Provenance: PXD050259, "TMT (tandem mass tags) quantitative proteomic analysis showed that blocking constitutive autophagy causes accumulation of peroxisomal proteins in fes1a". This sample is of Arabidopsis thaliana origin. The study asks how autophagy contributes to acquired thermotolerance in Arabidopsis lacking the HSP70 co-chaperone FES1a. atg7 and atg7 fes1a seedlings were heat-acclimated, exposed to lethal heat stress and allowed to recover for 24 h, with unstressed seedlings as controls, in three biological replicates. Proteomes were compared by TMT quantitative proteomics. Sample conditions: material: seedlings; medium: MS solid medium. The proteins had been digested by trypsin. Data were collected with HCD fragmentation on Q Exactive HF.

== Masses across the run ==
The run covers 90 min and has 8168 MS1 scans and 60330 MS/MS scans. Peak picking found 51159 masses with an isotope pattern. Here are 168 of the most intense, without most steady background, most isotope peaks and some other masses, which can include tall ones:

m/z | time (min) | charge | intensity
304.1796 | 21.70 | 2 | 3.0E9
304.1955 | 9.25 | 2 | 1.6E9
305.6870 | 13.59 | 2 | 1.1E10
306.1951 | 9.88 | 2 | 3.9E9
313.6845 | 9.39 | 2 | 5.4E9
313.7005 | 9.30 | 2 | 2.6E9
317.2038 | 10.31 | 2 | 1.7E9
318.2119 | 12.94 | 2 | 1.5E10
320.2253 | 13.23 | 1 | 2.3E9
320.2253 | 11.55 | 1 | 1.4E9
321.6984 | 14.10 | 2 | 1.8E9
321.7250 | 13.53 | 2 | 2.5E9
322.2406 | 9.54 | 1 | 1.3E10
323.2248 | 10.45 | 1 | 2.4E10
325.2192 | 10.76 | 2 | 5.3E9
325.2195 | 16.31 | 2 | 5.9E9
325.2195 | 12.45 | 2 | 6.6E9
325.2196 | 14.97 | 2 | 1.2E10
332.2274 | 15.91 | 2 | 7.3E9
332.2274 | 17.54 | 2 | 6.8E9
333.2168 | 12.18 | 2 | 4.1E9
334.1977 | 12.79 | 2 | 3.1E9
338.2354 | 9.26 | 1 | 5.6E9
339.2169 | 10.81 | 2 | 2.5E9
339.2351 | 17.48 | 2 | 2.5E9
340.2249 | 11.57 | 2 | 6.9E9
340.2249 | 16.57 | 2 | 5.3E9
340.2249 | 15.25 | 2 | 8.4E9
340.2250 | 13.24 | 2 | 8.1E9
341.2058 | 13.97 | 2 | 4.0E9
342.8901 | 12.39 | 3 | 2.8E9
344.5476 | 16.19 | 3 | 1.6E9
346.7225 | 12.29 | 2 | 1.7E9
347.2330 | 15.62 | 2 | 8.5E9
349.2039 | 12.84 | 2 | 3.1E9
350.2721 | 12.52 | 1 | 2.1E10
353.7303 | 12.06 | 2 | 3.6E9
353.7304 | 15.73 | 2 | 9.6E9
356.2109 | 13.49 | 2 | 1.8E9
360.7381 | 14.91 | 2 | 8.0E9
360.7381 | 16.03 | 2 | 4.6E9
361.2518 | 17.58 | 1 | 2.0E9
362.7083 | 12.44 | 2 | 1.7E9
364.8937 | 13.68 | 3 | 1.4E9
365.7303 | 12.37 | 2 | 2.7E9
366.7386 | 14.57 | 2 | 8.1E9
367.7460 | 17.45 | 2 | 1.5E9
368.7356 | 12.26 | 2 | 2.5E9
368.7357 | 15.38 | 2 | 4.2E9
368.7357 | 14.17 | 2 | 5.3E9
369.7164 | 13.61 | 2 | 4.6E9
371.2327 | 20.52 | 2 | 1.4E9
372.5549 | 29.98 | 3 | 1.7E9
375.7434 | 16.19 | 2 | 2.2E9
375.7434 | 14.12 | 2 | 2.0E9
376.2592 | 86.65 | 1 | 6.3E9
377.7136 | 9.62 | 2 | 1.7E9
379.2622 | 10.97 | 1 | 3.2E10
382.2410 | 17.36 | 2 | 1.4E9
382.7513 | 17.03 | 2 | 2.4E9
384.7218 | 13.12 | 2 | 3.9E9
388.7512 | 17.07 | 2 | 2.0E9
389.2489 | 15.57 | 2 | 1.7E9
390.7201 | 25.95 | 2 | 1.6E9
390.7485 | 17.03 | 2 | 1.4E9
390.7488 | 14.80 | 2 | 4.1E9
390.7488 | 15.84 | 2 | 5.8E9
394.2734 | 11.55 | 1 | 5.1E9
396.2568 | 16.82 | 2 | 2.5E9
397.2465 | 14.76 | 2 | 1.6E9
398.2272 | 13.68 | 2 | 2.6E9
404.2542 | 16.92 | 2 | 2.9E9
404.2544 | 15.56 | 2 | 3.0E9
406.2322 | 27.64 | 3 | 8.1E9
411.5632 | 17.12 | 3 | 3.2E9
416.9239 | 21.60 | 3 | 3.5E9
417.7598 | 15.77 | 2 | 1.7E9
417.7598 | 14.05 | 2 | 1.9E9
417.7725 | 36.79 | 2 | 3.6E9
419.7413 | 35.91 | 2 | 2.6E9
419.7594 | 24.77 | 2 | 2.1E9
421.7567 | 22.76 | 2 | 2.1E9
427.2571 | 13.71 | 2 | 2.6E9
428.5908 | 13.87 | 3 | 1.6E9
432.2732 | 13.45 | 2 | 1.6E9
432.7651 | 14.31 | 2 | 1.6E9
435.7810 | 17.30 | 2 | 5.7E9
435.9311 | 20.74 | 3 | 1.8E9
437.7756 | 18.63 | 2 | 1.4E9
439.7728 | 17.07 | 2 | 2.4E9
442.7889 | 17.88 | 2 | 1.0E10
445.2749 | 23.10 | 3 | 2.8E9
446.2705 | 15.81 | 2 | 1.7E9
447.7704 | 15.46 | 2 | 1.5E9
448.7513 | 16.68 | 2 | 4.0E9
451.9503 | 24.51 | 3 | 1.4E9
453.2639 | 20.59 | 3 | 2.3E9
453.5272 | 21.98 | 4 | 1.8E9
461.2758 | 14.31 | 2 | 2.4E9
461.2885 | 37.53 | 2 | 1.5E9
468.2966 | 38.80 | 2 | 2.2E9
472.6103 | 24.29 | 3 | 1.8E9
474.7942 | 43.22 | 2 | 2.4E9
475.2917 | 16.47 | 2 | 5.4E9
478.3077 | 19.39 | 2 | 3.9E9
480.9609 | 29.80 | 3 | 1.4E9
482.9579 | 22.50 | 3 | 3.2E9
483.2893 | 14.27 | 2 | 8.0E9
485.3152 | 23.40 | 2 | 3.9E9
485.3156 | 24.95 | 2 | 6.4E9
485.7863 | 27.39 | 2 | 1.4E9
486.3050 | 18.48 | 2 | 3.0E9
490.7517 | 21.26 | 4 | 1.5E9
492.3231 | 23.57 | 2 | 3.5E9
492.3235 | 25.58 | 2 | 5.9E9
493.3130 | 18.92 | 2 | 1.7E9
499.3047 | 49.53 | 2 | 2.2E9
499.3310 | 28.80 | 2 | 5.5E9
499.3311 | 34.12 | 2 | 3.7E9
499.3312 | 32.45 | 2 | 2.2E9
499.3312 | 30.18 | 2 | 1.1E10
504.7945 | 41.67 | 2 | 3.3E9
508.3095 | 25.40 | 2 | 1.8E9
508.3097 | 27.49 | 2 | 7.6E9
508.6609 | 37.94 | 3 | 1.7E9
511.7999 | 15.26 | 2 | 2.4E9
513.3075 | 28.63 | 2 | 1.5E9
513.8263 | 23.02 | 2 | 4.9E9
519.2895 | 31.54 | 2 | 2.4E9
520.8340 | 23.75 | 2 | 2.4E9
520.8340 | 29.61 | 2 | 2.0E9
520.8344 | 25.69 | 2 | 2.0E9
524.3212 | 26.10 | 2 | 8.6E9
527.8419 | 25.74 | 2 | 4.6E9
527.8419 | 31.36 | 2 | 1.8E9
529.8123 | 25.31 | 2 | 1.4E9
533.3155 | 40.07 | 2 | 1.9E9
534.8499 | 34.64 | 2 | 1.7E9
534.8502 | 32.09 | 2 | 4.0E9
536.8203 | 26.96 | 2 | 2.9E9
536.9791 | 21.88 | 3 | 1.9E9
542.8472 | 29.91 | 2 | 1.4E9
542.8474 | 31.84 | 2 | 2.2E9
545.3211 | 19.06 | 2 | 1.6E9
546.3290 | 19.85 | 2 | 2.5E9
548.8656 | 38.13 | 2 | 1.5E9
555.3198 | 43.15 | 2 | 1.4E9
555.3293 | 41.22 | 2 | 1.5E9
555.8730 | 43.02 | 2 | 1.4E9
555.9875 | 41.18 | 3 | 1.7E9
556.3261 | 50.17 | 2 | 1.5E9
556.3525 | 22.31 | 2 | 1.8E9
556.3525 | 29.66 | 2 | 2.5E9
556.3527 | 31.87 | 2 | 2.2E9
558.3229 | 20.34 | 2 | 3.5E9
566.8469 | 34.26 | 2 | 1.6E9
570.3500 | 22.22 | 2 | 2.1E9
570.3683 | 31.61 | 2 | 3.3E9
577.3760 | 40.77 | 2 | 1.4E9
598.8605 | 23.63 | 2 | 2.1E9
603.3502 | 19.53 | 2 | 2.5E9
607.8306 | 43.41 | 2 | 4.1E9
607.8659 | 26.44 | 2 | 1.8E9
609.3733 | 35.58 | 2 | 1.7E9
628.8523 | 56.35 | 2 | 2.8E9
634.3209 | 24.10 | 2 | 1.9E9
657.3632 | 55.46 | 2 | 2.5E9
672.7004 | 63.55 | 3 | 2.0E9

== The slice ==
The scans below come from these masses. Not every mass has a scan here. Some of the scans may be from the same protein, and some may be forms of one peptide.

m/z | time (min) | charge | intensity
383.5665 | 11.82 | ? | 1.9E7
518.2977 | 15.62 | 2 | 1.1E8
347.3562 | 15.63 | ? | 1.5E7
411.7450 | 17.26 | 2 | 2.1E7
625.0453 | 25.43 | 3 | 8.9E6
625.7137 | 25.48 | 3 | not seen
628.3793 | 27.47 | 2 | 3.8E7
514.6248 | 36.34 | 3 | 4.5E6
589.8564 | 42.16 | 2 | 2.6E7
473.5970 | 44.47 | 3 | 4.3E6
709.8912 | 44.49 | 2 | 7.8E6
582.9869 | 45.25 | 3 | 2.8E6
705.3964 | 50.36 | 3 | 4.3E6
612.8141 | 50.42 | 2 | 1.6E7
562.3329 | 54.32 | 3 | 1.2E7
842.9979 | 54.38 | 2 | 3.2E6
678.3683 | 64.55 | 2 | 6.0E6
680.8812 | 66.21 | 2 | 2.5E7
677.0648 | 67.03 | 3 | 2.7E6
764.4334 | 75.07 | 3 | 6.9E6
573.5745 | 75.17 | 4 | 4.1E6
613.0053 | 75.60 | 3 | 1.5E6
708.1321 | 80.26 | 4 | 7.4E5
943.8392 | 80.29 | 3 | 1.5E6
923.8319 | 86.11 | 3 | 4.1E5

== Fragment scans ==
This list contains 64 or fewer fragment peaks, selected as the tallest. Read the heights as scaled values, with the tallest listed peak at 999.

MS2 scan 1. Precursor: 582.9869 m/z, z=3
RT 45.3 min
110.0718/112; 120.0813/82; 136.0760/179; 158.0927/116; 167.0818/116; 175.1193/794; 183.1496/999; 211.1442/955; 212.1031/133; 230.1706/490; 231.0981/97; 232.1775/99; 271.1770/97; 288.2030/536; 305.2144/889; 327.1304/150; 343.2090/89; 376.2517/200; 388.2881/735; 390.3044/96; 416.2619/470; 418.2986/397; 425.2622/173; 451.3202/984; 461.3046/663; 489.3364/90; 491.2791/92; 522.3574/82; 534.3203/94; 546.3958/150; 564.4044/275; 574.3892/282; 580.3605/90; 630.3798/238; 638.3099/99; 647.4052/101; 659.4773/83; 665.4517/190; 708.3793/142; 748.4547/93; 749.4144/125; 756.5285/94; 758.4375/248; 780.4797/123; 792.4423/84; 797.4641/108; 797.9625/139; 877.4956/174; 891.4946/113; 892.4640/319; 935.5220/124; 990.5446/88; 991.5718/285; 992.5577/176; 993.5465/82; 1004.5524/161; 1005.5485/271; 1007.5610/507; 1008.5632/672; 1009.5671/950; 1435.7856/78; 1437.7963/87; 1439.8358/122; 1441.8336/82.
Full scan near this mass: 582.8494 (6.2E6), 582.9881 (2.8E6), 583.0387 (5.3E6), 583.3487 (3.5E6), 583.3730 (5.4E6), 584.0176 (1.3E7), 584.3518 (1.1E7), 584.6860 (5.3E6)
Sequence: (+304.21)-LPDAGPPSPADHLR [near certain, 99%]
Annotated peaks:
mz,ion
110.0718,immonium H
158.0927,y1-NH3
175.1193,y1
271.1770,y2-NH3
288.2030,y2
305.2144,tag ion
390.3044,a1
418.2986,b1
425.2622,y3
630.3798,b3
708.3793,y6
758.4375,b5
892.4640,y8

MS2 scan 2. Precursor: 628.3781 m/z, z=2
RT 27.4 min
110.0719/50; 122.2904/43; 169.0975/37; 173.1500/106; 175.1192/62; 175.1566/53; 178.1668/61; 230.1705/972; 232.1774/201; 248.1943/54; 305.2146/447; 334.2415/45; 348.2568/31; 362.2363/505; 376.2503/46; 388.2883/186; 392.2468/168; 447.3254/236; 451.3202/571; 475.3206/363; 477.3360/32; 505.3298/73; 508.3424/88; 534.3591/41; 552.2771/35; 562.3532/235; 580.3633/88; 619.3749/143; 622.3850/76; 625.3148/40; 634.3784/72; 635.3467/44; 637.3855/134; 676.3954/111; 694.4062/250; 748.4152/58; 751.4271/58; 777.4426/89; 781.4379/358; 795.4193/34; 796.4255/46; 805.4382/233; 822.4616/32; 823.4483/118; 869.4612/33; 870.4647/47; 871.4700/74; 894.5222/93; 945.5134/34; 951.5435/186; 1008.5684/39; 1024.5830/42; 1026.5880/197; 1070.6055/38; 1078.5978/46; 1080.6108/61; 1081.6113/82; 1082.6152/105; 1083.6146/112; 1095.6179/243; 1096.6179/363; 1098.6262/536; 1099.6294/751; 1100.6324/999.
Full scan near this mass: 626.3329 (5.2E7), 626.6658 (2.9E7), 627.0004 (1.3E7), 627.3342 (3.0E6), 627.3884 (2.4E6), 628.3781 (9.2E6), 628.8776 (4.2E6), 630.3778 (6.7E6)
Sequence: (+304.21)-GISGGEK(+304.21) [near certain, 99%]
Annotated peaks:
mz,ion
305.2146,tag ion
334.2415,a1
362.2363,b1
447.3254,a2
451.3202,y1
475.3206,b2
534.3591,a3
562.3532,b3
580.3633,y2
619.3749,b4
637.3855,y3
676.3954,b5
694.4062,y4
777.4426,a6
781.4379,y5
805.4382,b6
894.5222,y6

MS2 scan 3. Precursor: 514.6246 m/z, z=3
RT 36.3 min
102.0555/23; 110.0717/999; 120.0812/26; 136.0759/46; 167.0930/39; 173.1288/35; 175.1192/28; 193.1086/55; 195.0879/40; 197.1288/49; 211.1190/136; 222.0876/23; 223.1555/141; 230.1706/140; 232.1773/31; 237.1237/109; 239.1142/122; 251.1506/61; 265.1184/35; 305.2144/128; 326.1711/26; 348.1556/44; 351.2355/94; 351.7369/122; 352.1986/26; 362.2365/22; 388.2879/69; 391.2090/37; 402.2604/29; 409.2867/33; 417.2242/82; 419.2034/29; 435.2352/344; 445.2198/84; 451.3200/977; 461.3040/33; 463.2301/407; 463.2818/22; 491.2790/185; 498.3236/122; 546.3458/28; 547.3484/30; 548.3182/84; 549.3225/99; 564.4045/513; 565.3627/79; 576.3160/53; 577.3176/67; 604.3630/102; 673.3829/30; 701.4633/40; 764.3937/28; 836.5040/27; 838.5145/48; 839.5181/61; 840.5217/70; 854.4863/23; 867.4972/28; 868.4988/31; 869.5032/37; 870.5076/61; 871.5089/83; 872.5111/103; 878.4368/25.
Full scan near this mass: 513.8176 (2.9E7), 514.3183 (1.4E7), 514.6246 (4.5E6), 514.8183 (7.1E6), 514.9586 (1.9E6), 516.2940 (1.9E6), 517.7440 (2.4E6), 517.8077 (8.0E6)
Sequence: (+304.21)-GEIC(+57.02)NVNK(+304.21) [near certain, 99%]
Annotated peaks:
mz,ion
102.0555,immonium E
305.2144,tag ion
362.2365,b1
451.3200,y1
463.2818,a2
491.2790,b2
547.3484,y2-H2O
565.3627,y2
604.3630,b3
764.3937,b4
878.4368,b5

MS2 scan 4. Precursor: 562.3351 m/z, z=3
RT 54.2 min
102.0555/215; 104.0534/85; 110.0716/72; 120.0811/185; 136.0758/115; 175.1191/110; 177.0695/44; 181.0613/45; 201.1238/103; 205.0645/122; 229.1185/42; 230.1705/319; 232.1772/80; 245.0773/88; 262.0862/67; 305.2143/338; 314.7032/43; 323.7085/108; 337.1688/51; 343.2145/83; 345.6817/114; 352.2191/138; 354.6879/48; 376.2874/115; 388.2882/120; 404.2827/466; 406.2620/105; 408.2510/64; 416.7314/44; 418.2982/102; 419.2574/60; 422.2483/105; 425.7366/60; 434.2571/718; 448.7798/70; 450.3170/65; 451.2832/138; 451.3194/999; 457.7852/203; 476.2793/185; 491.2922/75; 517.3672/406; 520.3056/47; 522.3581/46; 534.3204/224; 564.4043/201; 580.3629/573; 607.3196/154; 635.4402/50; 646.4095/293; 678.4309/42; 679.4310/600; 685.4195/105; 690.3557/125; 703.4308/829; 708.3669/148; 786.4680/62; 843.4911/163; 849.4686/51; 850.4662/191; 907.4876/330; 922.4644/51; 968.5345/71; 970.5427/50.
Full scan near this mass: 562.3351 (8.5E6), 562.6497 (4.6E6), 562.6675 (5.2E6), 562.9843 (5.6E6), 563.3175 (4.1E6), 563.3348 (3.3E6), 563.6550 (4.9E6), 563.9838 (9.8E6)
Sequence: (+304.21)-VLEGM(+15.99)GVVEK(+304.21) [very likely, 90%]
Annotated peaks:
mz,ion
102.0555,immonium E
104.0534,immonium M
177.0695,GM(+15.99)-CO internal
201.1238,VE-CO internal
205.0645,GM(+15.99) internal
229.1185,VE internal
262.0862,GM(+15.99)G internal
305.2143,tag ion
376.2874,a1
404.2827,b1
451.3194,y1
517.3672,b2
580.3629,y2
646.4095,b3
679.4310,y3
685.4195,b4-H2O
703.4308,b4
786.4680,b5-CH4SO
843.4911,b6-CH4SO
850.4662,b5
907.4876,b6
Another precursor seems to contribute: (+304.21)-GNMTVDEALK(+304.21), charge 3, m/z 562.65; its peaks: b2 476.2793, y2 564.4043, b3 607.3196, y3 635.4402, b4 708.3669, b6 922.4644

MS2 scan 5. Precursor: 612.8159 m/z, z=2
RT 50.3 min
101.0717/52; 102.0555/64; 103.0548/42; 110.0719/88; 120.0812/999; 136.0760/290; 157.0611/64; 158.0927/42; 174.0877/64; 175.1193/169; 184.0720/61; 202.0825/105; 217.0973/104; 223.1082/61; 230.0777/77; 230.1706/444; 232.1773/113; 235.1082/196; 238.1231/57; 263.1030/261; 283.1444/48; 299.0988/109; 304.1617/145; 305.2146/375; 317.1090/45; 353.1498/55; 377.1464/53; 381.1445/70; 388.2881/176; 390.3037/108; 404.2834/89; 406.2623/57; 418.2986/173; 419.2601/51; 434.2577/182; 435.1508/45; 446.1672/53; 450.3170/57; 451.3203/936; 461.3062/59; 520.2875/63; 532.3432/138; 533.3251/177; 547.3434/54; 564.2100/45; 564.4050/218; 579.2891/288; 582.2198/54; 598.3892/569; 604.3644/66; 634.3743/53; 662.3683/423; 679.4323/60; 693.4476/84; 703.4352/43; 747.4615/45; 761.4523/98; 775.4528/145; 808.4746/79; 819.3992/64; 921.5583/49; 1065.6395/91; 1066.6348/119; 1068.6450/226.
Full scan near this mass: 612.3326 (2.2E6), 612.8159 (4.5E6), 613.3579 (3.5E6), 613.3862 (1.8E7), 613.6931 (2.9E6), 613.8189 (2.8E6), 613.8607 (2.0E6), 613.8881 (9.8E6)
Sequence: FDNSYFK(+304.21) [very likely, 95%]
Annotated peaks:
mz,ion
120.0812,immonium F
136.0760,immonium Y
235.1082,a2
263.1030,b2
299.0988,DNS-H2O internal
305.2146,tag ion
317.1090,DNS internal
377.1464,b3
446.1672,b4-H2O
451.3203,y1
598.3892,y2
761.4523,y3

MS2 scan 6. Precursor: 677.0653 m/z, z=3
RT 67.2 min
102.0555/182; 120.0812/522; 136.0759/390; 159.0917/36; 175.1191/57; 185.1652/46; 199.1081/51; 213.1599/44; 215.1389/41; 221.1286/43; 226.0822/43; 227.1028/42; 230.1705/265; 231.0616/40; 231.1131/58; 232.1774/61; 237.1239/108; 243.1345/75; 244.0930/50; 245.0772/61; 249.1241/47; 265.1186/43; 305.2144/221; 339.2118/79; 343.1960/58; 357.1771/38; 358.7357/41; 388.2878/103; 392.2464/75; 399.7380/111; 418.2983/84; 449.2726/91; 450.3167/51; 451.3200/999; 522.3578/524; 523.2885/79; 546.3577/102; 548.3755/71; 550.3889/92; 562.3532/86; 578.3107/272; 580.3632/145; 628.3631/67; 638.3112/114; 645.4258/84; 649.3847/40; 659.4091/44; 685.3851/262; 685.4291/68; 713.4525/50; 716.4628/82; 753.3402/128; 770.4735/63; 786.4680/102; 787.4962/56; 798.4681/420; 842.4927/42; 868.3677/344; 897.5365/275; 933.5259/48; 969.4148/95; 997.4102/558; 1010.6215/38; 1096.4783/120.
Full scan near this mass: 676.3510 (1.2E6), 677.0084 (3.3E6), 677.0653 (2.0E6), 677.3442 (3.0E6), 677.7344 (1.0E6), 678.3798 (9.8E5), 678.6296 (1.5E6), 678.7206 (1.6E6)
Sequence: (+304.21)-PPEGIVIENVPEK(+304.21) [near certain, 99%]
Annotated peaks:
mz,ion
102.0555,immonium E
305.2144,tag ion
339.2118,y3++
357.1771,IEN internal
451.3200,y1
562.3532,y2-H2O
580.3632,y2
628.3631,b3
659.4091,y3-H2O
685.3851,b4
770.4735,a5
798.4681,b5
897.5365,b6
1010.6215,b7

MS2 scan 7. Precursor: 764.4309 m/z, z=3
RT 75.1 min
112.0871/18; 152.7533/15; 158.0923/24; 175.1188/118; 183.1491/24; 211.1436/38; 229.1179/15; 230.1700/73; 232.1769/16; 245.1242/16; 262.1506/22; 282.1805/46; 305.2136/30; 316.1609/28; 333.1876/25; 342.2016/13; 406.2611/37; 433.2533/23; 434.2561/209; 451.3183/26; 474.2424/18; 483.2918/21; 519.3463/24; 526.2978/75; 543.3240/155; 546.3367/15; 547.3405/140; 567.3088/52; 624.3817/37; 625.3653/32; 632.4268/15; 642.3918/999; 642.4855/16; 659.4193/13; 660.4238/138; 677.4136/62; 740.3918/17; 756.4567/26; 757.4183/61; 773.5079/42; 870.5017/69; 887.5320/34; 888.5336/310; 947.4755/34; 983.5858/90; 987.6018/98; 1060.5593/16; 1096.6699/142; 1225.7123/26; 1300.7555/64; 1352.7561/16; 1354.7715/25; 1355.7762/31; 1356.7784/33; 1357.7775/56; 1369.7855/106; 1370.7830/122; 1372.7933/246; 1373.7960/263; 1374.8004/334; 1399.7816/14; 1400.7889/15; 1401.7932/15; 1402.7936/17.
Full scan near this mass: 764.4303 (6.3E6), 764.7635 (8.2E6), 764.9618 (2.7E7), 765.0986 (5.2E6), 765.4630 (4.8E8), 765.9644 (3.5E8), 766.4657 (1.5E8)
Relative to scan 6, the neutral mass is about 262.10 Da heavier. The peaks in common include scan 6's y1. Shifted by that mass: scan 6's b4 to 947.4755 (b6 here), b5 to 1060.5593 (b7 here).
Sequence: (+304.21)-FDPPEGIVIENVPEK(+304.21) [very likely, 90%]
Annotated peaks:
mz,ion
305.2136,tag ion
451.3183,y1
567.3088,b2
677.4136,y3
757.4183,y11-NH3++
947.4755,b6
1060.5593,b7

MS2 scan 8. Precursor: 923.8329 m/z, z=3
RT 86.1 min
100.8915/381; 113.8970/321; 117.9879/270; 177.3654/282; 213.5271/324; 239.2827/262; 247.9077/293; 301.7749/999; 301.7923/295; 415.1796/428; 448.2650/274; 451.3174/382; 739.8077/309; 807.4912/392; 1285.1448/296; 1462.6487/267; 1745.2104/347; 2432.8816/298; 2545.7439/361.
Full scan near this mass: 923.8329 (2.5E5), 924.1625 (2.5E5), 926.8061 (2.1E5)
Sequence: unassigned

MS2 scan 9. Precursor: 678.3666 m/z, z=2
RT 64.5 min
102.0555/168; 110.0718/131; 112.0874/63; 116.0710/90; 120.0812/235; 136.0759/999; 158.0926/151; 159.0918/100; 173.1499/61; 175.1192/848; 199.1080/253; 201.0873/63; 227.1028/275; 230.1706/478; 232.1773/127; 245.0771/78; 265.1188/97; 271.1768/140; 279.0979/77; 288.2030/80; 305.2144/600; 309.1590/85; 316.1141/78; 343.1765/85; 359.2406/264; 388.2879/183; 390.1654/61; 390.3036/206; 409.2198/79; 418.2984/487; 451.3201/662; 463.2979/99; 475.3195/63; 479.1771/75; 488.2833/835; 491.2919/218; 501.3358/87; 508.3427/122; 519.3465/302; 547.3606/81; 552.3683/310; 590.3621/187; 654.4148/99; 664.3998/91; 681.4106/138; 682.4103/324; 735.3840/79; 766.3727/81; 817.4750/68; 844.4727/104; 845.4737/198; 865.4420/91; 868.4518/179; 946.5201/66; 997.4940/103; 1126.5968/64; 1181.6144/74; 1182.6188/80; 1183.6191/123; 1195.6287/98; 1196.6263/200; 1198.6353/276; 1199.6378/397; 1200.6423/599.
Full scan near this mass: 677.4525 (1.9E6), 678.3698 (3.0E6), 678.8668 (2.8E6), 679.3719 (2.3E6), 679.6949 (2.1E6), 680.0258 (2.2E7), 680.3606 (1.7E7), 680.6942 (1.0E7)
Sequence: (+304.21)-WVYDEAIR [near certain, 99%]
Annotated peaks:
mz,ion
102.0555,immonium E
112.0874,immonium R-NH3
136.0759,immonium Y
158.0926,y1-NH3
159.0918,immonium W
175.1192,y1
271.1768,y2-NH3
288.2030,y2
305.2144,tag ion
316.1141,DEA internal
359.2406,y3
463.2979,a1
479.1771,YDEA internal
488.2833,y4
491.2919,b1
590.3621,b2
766.3727,y6
865.4420,y7
868.4518,b4
997.4940,b5
1181.6144,b7
1182.6188,b7 isotope

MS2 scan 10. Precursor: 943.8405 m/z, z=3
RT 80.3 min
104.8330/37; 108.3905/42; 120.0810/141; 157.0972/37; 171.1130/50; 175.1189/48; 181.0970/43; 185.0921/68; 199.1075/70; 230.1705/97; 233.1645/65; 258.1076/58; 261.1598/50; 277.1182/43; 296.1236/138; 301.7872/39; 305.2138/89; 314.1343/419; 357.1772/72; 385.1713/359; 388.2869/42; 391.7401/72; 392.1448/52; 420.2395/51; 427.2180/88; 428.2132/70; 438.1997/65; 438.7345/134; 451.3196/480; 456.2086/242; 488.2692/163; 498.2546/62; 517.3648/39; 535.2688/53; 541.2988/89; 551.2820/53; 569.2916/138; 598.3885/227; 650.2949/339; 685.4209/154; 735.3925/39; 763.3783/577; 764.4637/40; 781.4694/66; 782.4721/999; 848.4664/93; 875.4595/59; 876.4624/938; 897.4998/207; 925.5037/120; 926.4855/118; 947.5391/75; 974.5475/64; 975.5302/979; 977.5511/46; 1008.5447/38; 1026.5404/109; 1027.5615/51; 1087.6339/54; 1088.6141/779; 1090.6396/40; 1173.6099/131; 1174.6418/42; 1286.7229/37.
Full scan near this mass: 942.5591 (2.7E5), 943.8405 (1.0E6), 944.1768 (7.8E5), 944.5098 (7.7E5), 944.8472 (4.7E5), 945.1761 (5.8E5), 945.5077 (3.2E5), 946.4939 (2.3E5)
Sequence: (+304.21)-DDDLLVLPTDAALFEDPSFK(+304.21) [near certain, 99%]
Annotated peaks:
mz,ion
120.0810,immonium F
157.0972,PS-CO internal
171.1130,PT-CO internal
181.0970,PT-H2O internal
185.0921,PS internal
199.1075,PT internal
233.1645,LF-CO internal
258.1076,DAA internal
261.1598,LF internal
277.1182,FE internal
296.1236,PTD-H2O internal
305.2138,tag ion
314.1343,PTD internal
385.1713,PTDA internal
391.7401,y4++
392.1448,FED internal
420.2395,b1
427.2180,LPTD internal
451.3196,y1
456.2086,PTDAA internal
535.2688,b2
569.2916,PTDAAL internal
598.3885,y2
650.2949,b3
685.4209,y3
763.3783,b4
764.4637,y4-H2O
782.4721,y4
848.4664,a5
876.4624,b5
897.4998,y5
947.5391,a6
975.5302,b6
1026.5404,y6
1088.6141,b7
1173.6099,y7
1286.7229,b9

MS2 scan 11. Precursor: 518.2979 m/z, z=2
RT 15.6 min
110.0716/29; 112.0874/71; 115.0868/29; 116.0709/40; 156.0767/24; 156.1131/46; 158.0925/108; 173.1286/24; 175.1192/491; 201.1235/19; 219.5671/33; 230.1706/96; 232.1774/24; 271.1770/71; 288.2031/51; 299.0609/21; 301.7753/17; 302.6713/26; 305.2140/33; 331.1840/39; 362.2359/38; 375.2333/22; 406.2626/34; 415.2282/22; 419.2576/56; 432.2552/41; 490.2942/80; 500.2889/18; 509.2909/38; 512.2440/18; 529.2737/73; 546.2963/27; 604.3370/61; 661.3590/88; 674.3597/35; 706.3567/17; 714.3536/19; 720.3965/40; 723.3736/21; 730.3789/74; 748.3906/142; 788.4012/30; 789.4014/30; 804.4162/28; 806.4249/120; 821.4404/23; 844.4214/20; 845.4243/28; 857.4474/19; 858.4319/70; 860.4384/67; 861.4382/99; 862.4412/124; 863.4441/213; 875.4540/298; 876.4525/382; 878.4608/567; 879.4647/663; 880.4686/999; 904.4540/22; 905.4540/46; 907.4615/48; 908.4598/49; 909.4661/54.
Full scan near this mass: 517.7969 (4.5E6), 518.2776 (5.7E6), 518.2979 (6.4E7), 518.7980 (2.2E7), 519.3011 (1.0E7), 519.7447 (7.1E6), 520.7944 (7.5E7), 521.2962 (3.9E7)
Sequence: (+304.21)-GGANGSIR [toss-up, 60%]; (+304.21)-GGANGSLR [long shot, 35%]
Annotated peaks, assuming the first:
mz,ion
112.0874,immonium R-NH3
158.0925,y1-NH3
175.1192,y1
271.1770,y2-NH3
288.2031,y2
305.2140,tag ion
362.2359,b1
375.2333,y3
415.2282,y4-NH3
419.2576,b2
432.2552,y4
490.2942,b3
509.2909,precursor-H2O++
529.2737,y5-NH3
546.2963,y5
604.3370,b4
661.3590,b5
674.3597,y7
720.3965,a6
730.3789,b6-H2O
748.3906,b6

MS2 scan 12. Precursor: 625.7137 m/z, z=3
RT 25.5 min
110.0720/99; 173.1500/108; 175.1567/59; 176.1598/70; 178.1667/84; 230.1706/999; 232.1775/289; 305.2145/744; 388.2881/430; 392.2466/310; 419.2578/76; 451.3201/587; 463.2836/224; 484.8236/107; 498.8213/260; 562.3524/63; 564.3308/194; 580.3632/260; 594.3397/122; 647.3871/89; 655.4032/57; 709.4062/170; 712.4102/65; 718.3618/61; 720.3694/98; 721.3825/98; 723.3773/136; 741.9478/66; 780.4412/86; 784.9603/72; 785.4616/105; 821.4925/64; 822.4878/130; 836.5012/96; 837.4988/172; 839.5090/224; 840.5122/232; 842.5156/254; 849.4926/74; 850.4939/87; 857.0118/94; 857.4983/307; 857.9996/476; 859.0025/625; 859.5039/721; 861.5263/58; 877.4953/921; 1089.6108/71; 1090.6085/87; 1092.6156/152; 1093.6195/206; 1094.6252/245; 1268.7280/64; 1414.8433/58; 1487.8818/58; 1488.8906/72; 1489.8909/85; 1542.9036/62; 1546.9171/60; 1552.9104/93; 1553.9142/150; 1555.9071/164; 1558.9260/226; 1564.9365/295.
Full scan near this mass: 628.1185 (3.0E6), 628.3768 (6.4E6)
Sequence: (+304.21)-SATK(+304.21)PAEEK(+304.21) as its M+2 isotope [near certain, 99%]
Annotated peaks:
mz,ion
305.2145,tag ion
392.2466,b1
451.3201,y1
463.2836,b2
498.8213,b4++
562.3524,y2-H2O
564.3308,b3
580.3632,y2
647.3871,b7++
655.4032,y6++
709.4062,y3
780.4412,y4
877.4953,y5

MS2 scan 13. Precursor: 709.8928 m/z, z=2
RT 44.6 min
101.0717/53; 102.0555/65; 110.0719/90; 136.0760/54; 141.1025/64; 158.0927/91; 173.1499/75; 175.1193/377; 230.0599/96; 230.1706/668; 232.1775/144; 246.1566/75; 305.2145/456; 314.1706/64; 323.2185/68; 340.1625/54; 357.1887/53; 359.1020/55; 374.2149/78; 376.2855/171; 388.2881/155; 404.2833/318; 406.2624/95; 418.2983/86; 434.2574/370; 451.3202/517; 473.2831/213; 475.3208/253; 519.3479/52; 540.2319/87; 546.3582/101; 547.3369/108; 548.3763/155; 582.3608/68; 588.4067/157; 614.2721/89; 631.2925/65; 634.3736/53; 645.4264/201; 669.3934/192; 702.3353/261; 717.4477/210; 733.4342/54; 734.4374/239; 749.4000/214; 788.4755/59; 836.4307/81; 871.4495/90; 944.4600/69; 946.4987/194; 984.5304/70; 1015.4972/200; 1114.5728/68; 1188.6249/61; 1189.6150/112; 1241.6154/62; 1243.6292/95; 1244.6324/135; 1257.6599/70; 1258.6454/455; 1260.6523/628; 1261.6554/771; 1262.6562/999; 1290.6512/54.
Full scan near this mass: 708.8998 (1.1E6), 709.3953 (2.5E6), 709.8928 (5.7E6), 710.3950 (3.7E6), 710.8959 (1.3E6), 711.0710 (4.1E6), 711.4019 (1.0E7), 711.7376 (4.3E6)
Sequence: (+304.21)-ELSDSMK(+304.21) as its M+1 isotope [very likely, 90%]
Annotated peaks:
mz,ion
102.0555,immonium E
305.2145,tag ion
406.2624,a1
434.2574,b1
451.3202,y1
519.3479,a2
547.3369,b2
582.3608,y2
634.3736,b3
669.3934,y3
749.4000,b4
836.4307,b5
871.4495,y5
984.5304,y6

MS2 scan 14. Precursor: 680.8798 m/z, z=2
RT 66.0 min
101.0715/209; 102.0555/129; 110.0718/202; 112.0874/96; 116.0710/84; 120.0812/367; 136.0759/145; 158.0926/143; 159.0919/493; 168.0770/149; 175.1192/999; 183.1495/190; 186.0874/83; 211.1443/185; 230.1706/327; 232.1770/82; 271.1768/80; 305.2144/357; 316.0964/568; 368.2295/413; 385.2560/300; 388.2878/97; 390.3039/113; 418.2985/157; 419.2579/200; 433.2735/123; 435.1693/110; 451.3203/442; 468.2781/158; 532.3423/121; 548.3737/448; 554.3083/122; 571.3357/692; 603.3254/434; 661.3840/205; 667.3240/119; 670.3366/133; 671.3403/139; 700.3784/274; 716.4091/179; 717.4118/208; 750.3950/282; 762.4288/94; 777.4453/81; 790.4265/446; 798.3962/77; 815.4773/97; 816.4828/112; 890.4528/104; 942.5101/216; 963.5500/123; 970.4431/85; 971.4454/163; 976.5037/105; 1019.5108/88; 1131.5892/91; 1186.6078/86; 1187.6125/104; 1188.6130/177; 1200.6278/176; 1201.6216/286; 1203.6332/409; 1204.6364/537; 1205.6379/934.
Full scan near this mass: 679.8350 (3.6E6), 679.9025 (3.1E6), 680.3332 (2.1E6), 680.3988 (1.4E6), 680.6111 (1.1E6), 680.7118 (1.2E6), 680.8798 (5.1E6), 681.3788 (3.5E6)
Sequence: (+304.21)-NIEEWPLR [near certain, 99%]
Annotated peaks:
mz,ion
102.0555,immonium E
112.0874,immonium R-NH3
158.0926,y1-NH3
159.0919,immonium W
175.1192,y1
271.1768,y2-NH3
305.2144,tag ion
368.2295,y3-NH3
385.2560,y3
419.2579,b1
532.3423,b2
554.3083,y4-NH3
571.3357,y4
661.3840,b3
700.3784,y5
762.4288,a4
790.4265,b4
942.5101,y7
976.5037,b5

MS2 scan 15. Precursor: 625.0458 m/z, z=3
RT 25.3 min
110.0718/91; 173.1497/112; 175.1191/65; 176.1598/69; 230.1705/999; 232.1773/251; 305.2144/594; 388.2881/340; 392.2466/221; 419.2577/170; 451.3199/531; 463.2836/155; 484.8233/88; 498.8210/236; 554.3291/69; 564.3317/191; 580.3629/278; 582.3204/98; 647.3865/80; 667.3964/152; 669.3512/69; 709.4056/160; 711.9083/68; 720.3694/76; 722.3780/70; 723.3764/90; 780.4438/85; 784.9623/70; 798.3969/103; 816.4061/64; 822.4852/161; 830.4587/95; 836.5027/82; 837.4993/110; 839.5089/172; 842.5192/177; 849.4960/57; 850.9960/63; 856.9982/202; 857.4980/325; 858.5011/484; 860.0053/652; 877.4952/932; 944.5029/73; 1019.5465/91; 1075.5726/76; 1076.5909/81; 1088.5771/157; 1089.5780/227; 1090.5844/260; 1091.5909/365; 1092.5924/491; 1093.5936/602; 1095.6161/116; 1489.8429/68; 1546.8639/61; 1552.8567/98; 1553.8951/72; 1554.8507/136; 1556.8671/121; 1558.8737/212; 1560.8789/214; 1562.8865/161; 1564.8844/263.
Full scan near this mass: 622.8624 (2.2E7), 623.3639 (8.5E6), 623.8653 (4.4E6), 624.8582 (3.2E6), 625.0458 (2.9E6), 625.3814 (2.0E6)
Sequence: (+304.21)-SATK(+304.21)PAEEK(+304.21) [near certain, 99%]
Annotated peaks:
mz,ion
305.2144,tag ion
392.2466,b1
451.3199,y1
463.2836,b2
498.8210,b4++
564.3317,b3
580.3629,y2
647.3865,b7++
709.4056,y3
711.9083,b8++
780.4438,y4
877.4952,y5

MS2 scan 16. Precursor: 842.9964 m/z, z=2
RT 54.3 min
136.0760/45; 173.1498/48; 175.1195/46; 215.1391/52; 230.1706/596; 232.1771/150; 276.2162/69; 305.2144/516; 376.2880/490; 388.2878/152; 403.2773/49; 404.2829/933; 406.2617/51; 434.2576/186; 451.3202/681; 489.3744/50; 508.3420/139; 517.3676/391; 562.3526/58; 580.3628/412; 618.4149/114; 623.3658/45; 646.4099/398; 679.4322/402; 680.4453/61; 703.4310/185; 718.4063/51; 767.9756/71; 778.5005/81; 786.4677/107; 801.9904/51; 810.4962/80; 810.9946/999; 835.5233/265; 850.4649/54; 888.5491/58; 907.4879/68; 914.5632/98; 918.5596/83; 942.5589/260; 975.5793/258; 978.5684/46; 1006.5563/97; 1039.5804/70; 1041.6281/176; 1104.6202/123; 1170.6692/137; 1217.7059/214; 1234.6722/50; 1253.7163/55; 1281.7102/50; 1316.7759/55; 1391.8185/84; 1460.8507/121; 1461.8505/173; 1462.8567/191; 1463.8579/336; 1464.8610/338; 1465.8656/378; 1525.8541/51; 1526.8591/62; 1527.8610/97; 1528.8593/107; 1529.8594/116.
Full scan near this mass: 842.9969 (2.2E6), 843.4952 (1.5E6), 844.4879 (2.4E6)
Same neutral mass as scan 4, in a different charge state and at about the same time. Shared peaks include scan 4's b2, b3, b4, b5, b6, y1, y2 and y3.
Sequence: (+304.21)-VLEGM(+15.99)GVVEK(+304.21) [near certain, 99%]
Annotated peaks:
mz,ion
305.2144,tag ion
376.2880,a1
404.2829,b1
451.3202,y1
489.3744,a2
517.3676,b2
562.3526,y2-H2O
580.3628,y2
618.4149,a3
646.4099,b3
679.4322,y3
703.4310,b4
778.5005,y4
786.4677,b5-CH4SO
810.9946,precursor-CH4SO++
835.5233,y5
850.4649,b5
907.4879,b6
918.5596,y6-CH4SO
942.5589,b7-CH4SO
975.5793,y7-CH4SO
978.5684,a7
1006.5563,b7
1039.5804,y7
1041.6281,b8-CH4SO
1104.6202,y8-CH4SO
1170.6692,b9-CH4SO
1217.7059,y9-CH4SO
1234.6722,b9
1281.7102,y9

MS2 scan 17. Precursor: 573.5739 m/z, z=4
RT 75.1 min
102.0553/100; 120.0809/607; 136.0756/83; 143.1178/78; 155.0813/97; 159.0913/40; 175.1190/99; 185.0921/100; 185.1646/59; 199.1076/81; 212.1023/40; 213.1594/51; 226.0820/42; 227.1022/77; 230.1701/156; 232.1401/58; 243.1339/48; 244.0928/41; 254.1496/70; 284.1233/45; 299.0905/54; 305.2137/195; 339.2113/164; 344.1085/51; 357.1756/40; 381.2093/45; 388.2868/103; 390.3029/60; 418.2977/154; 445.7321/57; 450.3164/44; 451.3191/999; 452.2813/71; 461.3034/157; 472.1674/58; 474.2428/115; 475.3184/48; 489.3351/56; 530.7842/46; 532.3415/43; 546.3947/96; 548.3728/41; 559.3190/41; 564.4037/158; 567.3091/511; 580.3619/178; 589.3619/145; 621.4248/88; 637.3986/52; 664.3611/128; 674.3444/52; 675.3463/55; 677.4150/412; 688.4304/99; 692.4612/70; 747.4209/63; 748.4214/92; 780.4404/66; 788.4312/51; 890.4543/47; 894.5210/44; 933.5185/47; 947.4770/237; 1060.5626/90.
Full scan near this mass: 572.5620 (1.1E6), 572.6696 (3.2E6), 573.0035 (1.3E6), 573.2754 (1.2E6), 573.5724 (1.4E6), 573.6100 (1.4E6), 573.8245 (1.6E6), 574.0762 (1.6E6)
The same neutral mass as scan 7, at another charge and at about the same time. The peaks in common include that scan's b2, b6, b7, y1 and y3.
Sequence: (+304.21)-FDPPEGIVIENVPEK(+304.21) [near certain, 99%]
Annotated peaks:
mz,ion
102.0553,immonium E
120.0809,immonium F
185.1646,IV-CO internal
199.1076,PE-CO internal
213.1594,IV internal
226.0820,EN-H2O internal
227.1022,PE internal
243.1339,IE internal
244.0928,EN internal
284.1233,PEG internal
305.2137,tag ion
339.2113,y3++
357.1756,IEN internal
451.3191,y1
452.2813,b1
567.3091,b2
580.3619,y2
664.3611,b3
677.4150,y3
890.4543,b5
947.4770,b6
1060.5626,b7
Another precursor seems to contribute: (+304.21)-GGIGVIQIDEAALR, charge 3, m/z 572.67; its peaks: y1 175.1190, b3 532.3415, y5 559.3190, b4 589.3619, y6 674.3444, b5 688.4304

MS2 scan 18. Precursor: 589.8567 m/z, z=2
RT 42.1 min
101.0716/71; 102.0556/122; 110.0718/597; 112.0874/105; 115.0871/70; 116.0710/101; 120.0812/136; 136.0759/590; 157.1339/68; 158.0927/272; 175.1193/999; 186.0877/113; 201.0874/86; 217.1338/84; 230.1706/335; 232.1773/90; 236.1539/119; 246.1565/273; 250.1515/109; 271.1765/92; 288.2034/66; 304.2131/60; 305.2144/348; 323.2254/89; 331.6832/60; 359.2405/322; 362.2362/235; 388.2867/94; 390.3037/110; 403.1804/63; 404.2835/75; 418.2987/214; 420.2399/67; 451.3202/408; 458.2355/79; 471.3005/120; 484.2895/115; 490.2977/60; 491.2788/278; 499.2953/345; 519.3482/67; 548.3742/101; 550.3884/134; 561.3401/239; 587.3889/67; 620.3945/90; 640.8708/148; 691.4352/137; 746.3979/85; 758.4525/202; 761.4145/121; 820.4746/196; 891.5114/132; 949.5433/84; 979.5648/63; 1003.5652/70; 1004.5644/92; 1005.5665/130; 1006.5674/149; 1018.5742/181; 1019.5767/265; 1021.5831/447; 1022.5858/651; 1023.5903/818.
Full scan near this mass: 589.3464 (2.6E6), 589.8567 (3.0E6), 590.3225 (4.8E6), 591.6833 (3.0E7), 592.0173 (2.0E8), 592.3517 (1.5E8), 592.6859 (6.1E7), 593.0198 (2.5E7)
Sequence: (+304.21)-ITTAEAIR [near certain, 99%]
Annotated peaks:
mz,ion
102.0556,immonium E
112.0874,immonium R-NH3
158.0927,y1-NH3
175.1193,y1
271.1765,y2-NH3
288.2034,y2
305.2144,tag ion
359.2405,y3
390.3037,a1
403.1804,TTAE internal
418.2987,b1
519.3482,b2
620.3945,b3
691.4352,b4
761.4145,y7
820.4746,b5
891.5114,b6

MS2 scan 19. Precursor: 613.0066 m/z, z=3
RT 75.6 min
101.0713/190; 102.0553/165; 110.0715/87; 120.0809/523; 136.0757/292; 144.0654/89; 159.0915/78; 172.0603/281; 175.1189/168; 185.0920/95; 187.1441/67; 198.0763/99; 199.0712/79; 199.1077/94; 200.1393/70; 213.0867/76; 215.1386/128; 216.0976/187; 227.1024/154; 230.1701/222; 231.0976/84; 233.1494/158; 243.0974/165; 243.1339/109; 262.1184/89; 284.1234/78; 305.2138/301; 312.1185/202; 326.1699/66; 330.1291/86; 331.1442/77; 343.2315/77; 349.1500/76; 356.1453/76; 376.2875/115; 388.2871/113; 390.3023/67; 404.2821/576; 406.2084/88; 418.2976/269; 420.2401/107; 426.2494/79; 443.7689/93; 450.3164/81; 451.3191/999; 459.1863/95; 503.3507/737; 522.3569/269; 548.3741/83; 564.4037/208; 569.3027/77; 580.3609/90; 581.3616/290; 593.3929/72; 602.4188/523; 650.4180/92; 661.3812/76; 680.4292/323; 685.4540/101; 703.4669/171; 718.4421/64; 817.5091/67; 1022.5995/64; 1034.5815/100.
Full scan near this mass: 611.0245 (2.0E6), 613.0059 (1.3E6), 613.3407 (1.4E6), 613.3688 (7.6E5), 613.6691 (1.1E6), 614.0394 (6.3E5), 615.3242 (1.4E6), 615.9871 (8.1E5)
Sequence: (+304.21)-VVVTNC(+57.02)GLIESQTL [near certain, 99%]
Annotated peaks:
mz,ion
101.0713,immonium Q
102.0553,immonium E
215.1386,y2-H2O
233.1494,y2
305.2138,tag ion
331.1442,C(+57.02)GL internal
376.2875,a1
404.2821,b1
503.3507,b2
602.4188,b3
685.4540,b4-H2O
703.4669,b4
817.5091,b5

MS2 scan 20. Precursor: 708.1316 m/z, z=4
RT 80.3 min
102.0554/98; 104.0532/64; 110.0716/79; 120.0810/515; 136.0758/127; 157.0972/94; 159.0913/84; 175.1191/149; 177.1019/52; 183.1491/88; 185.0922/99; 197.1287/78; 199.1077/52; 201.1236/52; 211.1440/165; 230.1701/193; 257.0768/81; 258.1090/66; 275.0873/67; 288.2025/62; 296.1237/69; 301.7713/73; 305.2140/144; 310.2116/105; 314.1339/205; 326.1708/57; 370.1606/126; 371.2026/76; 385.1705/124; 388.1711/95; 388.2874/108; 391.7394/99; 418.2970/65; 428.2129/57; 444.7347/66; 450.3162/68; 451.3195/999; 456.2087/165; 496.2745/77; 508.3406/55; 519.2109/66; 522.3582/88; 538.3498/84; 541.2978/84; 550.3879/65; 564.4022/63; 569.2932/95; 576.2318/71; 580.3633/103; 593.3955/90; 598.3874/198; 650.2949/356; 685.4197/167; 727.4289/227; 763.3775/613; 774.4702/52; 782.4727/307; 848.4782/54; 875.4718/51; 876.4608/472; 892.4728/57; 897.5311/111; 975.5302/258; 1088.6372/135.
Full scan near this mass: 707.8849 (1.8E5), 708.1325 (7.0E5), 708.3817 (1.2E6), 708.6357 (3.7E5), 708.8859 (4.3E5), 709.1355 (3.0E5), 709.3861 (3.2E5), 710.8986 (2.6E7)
Same neutral mass as scan 10, in a different charge state and at about the same time. Recurring here: scan 10's b4, b5, b6, y1, y2, y3, y4 and y4++.
Sequence: (+304.21)-DDDLLVLPTDAALFEDPSFK(+304.21) [very likely, 90%]
Annotated peaks:
mz,ion
102.0554,immonium E
120.0810,immonium F
157.0972,PS-CO internal
183.1491,LP-CO internal
185.0922,PS internal
199.1077,PT internal
211.1440,LP internal
258.1090,DAA internal
296.1237,PTD-H2O internal
305.2140,tag ion
310.2116,VLP internal
314.1339,PTD internal
385.1705,PTDA internal
391.7394,y4++
451.3195,y1
456.2087,PTDAA internal
569.2932,PTDAAL internal
598.3874,y2
650.2949,b3
685.4197,y3
763.3775,b4
782.4727,y4
876.4608,b5
975.5302,b6

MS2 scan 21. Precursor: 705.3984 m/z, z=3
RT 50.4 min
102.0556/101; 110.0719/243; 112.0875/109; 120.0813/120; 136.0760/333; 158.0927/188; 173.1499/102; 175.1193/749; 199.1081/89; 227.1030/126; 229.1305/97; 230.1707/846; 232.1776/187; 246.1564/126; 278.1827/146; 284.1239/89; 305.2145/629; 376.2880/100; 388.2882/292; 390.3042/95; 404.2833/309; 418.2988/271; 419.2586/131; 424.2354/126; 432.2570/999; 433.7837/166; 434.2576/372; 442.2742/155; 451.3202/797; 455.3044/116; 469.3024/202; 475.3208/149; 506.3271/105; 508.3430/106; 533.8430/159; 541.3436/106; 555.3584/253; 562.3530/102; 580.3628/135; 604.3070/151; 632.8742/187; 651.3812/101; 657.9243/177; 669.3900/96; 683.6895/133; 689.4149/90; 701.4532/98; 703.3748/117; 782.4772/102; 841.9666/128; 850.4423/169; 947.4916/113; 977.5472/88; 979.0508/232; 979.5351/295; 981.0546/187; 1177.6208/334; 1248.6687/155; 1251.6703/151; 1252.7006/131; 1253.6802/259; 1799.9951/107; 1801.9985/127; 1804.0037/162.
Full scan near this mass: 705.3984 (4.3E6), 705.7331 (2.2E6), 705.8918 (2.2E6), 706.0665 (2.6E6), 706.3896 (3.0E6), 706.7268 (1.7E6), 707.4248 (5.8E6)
Sequence: (+304.21)-EK(+304.21)APTEFVGDVSAR [near certain, 99%]
Annotated peaks:
mz,ion
102.0556,immonium E
112.0875,immonium R-NH3
120.0813,immonium F
158.0927,y1-NH3
175.1193,y1
229.1305,y2-NH3
246.1564,y2
305.2145,tag ion
432.2570,y4
433.7837,b2++
434.2576,b1
469.3024,b3++
604.3070,y6
632.8742,b6++
703.3748,y7
841.9666,b10++
850.4423,y8

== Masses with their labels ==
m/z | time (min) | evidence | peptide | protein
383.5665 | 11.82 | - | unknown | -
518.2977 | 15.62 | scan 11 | (+304.21)-GGANGSIR (I or L uncertain) | APXT (or a close relative)
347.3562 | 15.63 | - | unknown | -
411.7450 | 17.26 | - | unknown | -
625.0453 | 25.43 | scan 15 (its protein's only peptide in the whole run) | (+304.21)-SATK(+304.21)PAEEK(+304.21) | At5g59870 (rests on one peptide)
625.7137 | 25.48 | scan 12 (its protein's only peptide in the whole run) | (+304.21)-SATK(+304.21)PAEEK(+304.21) as its M+2 isotope | At5g59870 (rests on one peptide)
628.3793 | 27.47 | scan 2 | (+304.21)-GISGGEK(+304.21) | ABCG11 (or a close relative)
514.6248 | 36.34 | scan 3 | (+304.21)-GEIC(+57.02)NVNK(+304.21) | CYP26-2
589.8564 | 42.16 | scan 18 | (+304.21)-ITTAEAIR | ABCG11
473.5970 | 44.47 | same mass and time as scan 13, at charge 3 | (+304.21)-ELSDSMK(+304.21) as its M+1 isotope | APXT
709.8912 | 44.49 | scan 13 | (+304.21)-ELSDSMK(+304.21) as its M+1 isotope | APXT
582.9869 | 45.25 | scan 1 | (+304.21)-LPDAGPPSPADHLR | APXT
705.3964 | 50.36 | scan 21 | (+304.21)-EK(+304.21)APTEFVGDVSAR | ABCG11
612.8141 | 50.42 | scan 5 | FDNSYFK(+304.21) | APXT (or a close relative)
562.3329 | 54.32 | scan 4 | (+304.21)-VLEGM(+15.99)GVVEK(+304.21) | CYP26-2
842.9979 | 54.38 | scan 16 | (+304.21)-VLEGM(+15.99)GVVEK(+304.21) | CYP26-2
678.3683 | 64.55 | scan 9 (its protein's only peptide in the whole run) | (+304.21)-WVYDEAIR | ECR1 (rests on one peptide)
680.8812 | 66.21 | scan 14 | (+304.21)-NIEEWPLR | APXT
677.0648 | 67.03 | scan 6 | (+304.21)-PPEGIVIENVPEK(+304.21) | APXT
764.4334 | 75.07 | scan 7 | (+304.21)-FDPPEGIVIENVPEK(+304.21) | APXT
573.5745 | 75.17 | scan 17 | (+304.21)-FDPPEGIVIENVPEK(+304.21) | APXT
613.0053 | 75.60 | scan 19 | (+304.21)-VVVTNC(+57.02)GLIESQTL | CYP26-2
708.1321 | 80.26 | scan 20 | (+304.21)-DDDLLVLPTDAALFEDPSFK(+304.21) | APXT
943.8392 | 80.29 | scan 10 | (+304.21)-DDDLLVLPTDAALFEDPSFK(+304.21) | APXT
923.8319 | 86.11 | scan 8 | unknown | -

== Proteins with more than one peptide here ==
- Scans 1, 5, 6, 7, 10, 11, 13, 14, 17 and 20: 8 peptides of L-ascorbate peroxidase T, chloroplastic (APXT, Q42593). These scans cover residues 120-135, 208-221, 280-286, 293-312, 343-357 and 369-375 of its 426 residues. 2 of the peptides could also come from a close relative.
- Scans 2, 18 and 21: 3 peptides of ABC transporter G family member 11 (ABCG11, Q8RXN0). These scans cover residues 36-49, 192-198 and 334-341 of its 703 residues. 1 of the peptides could also come from a close relative.
- Scans 3, 4, 16 and 19: 3 peptides of Peptidyl-prolyl cis-trans isomerase CYP26-2, chloroplastic (CYP26-2, F4HTT6). These scans cover residues 184-191, 254-263 and 304-317 of its 317 residues.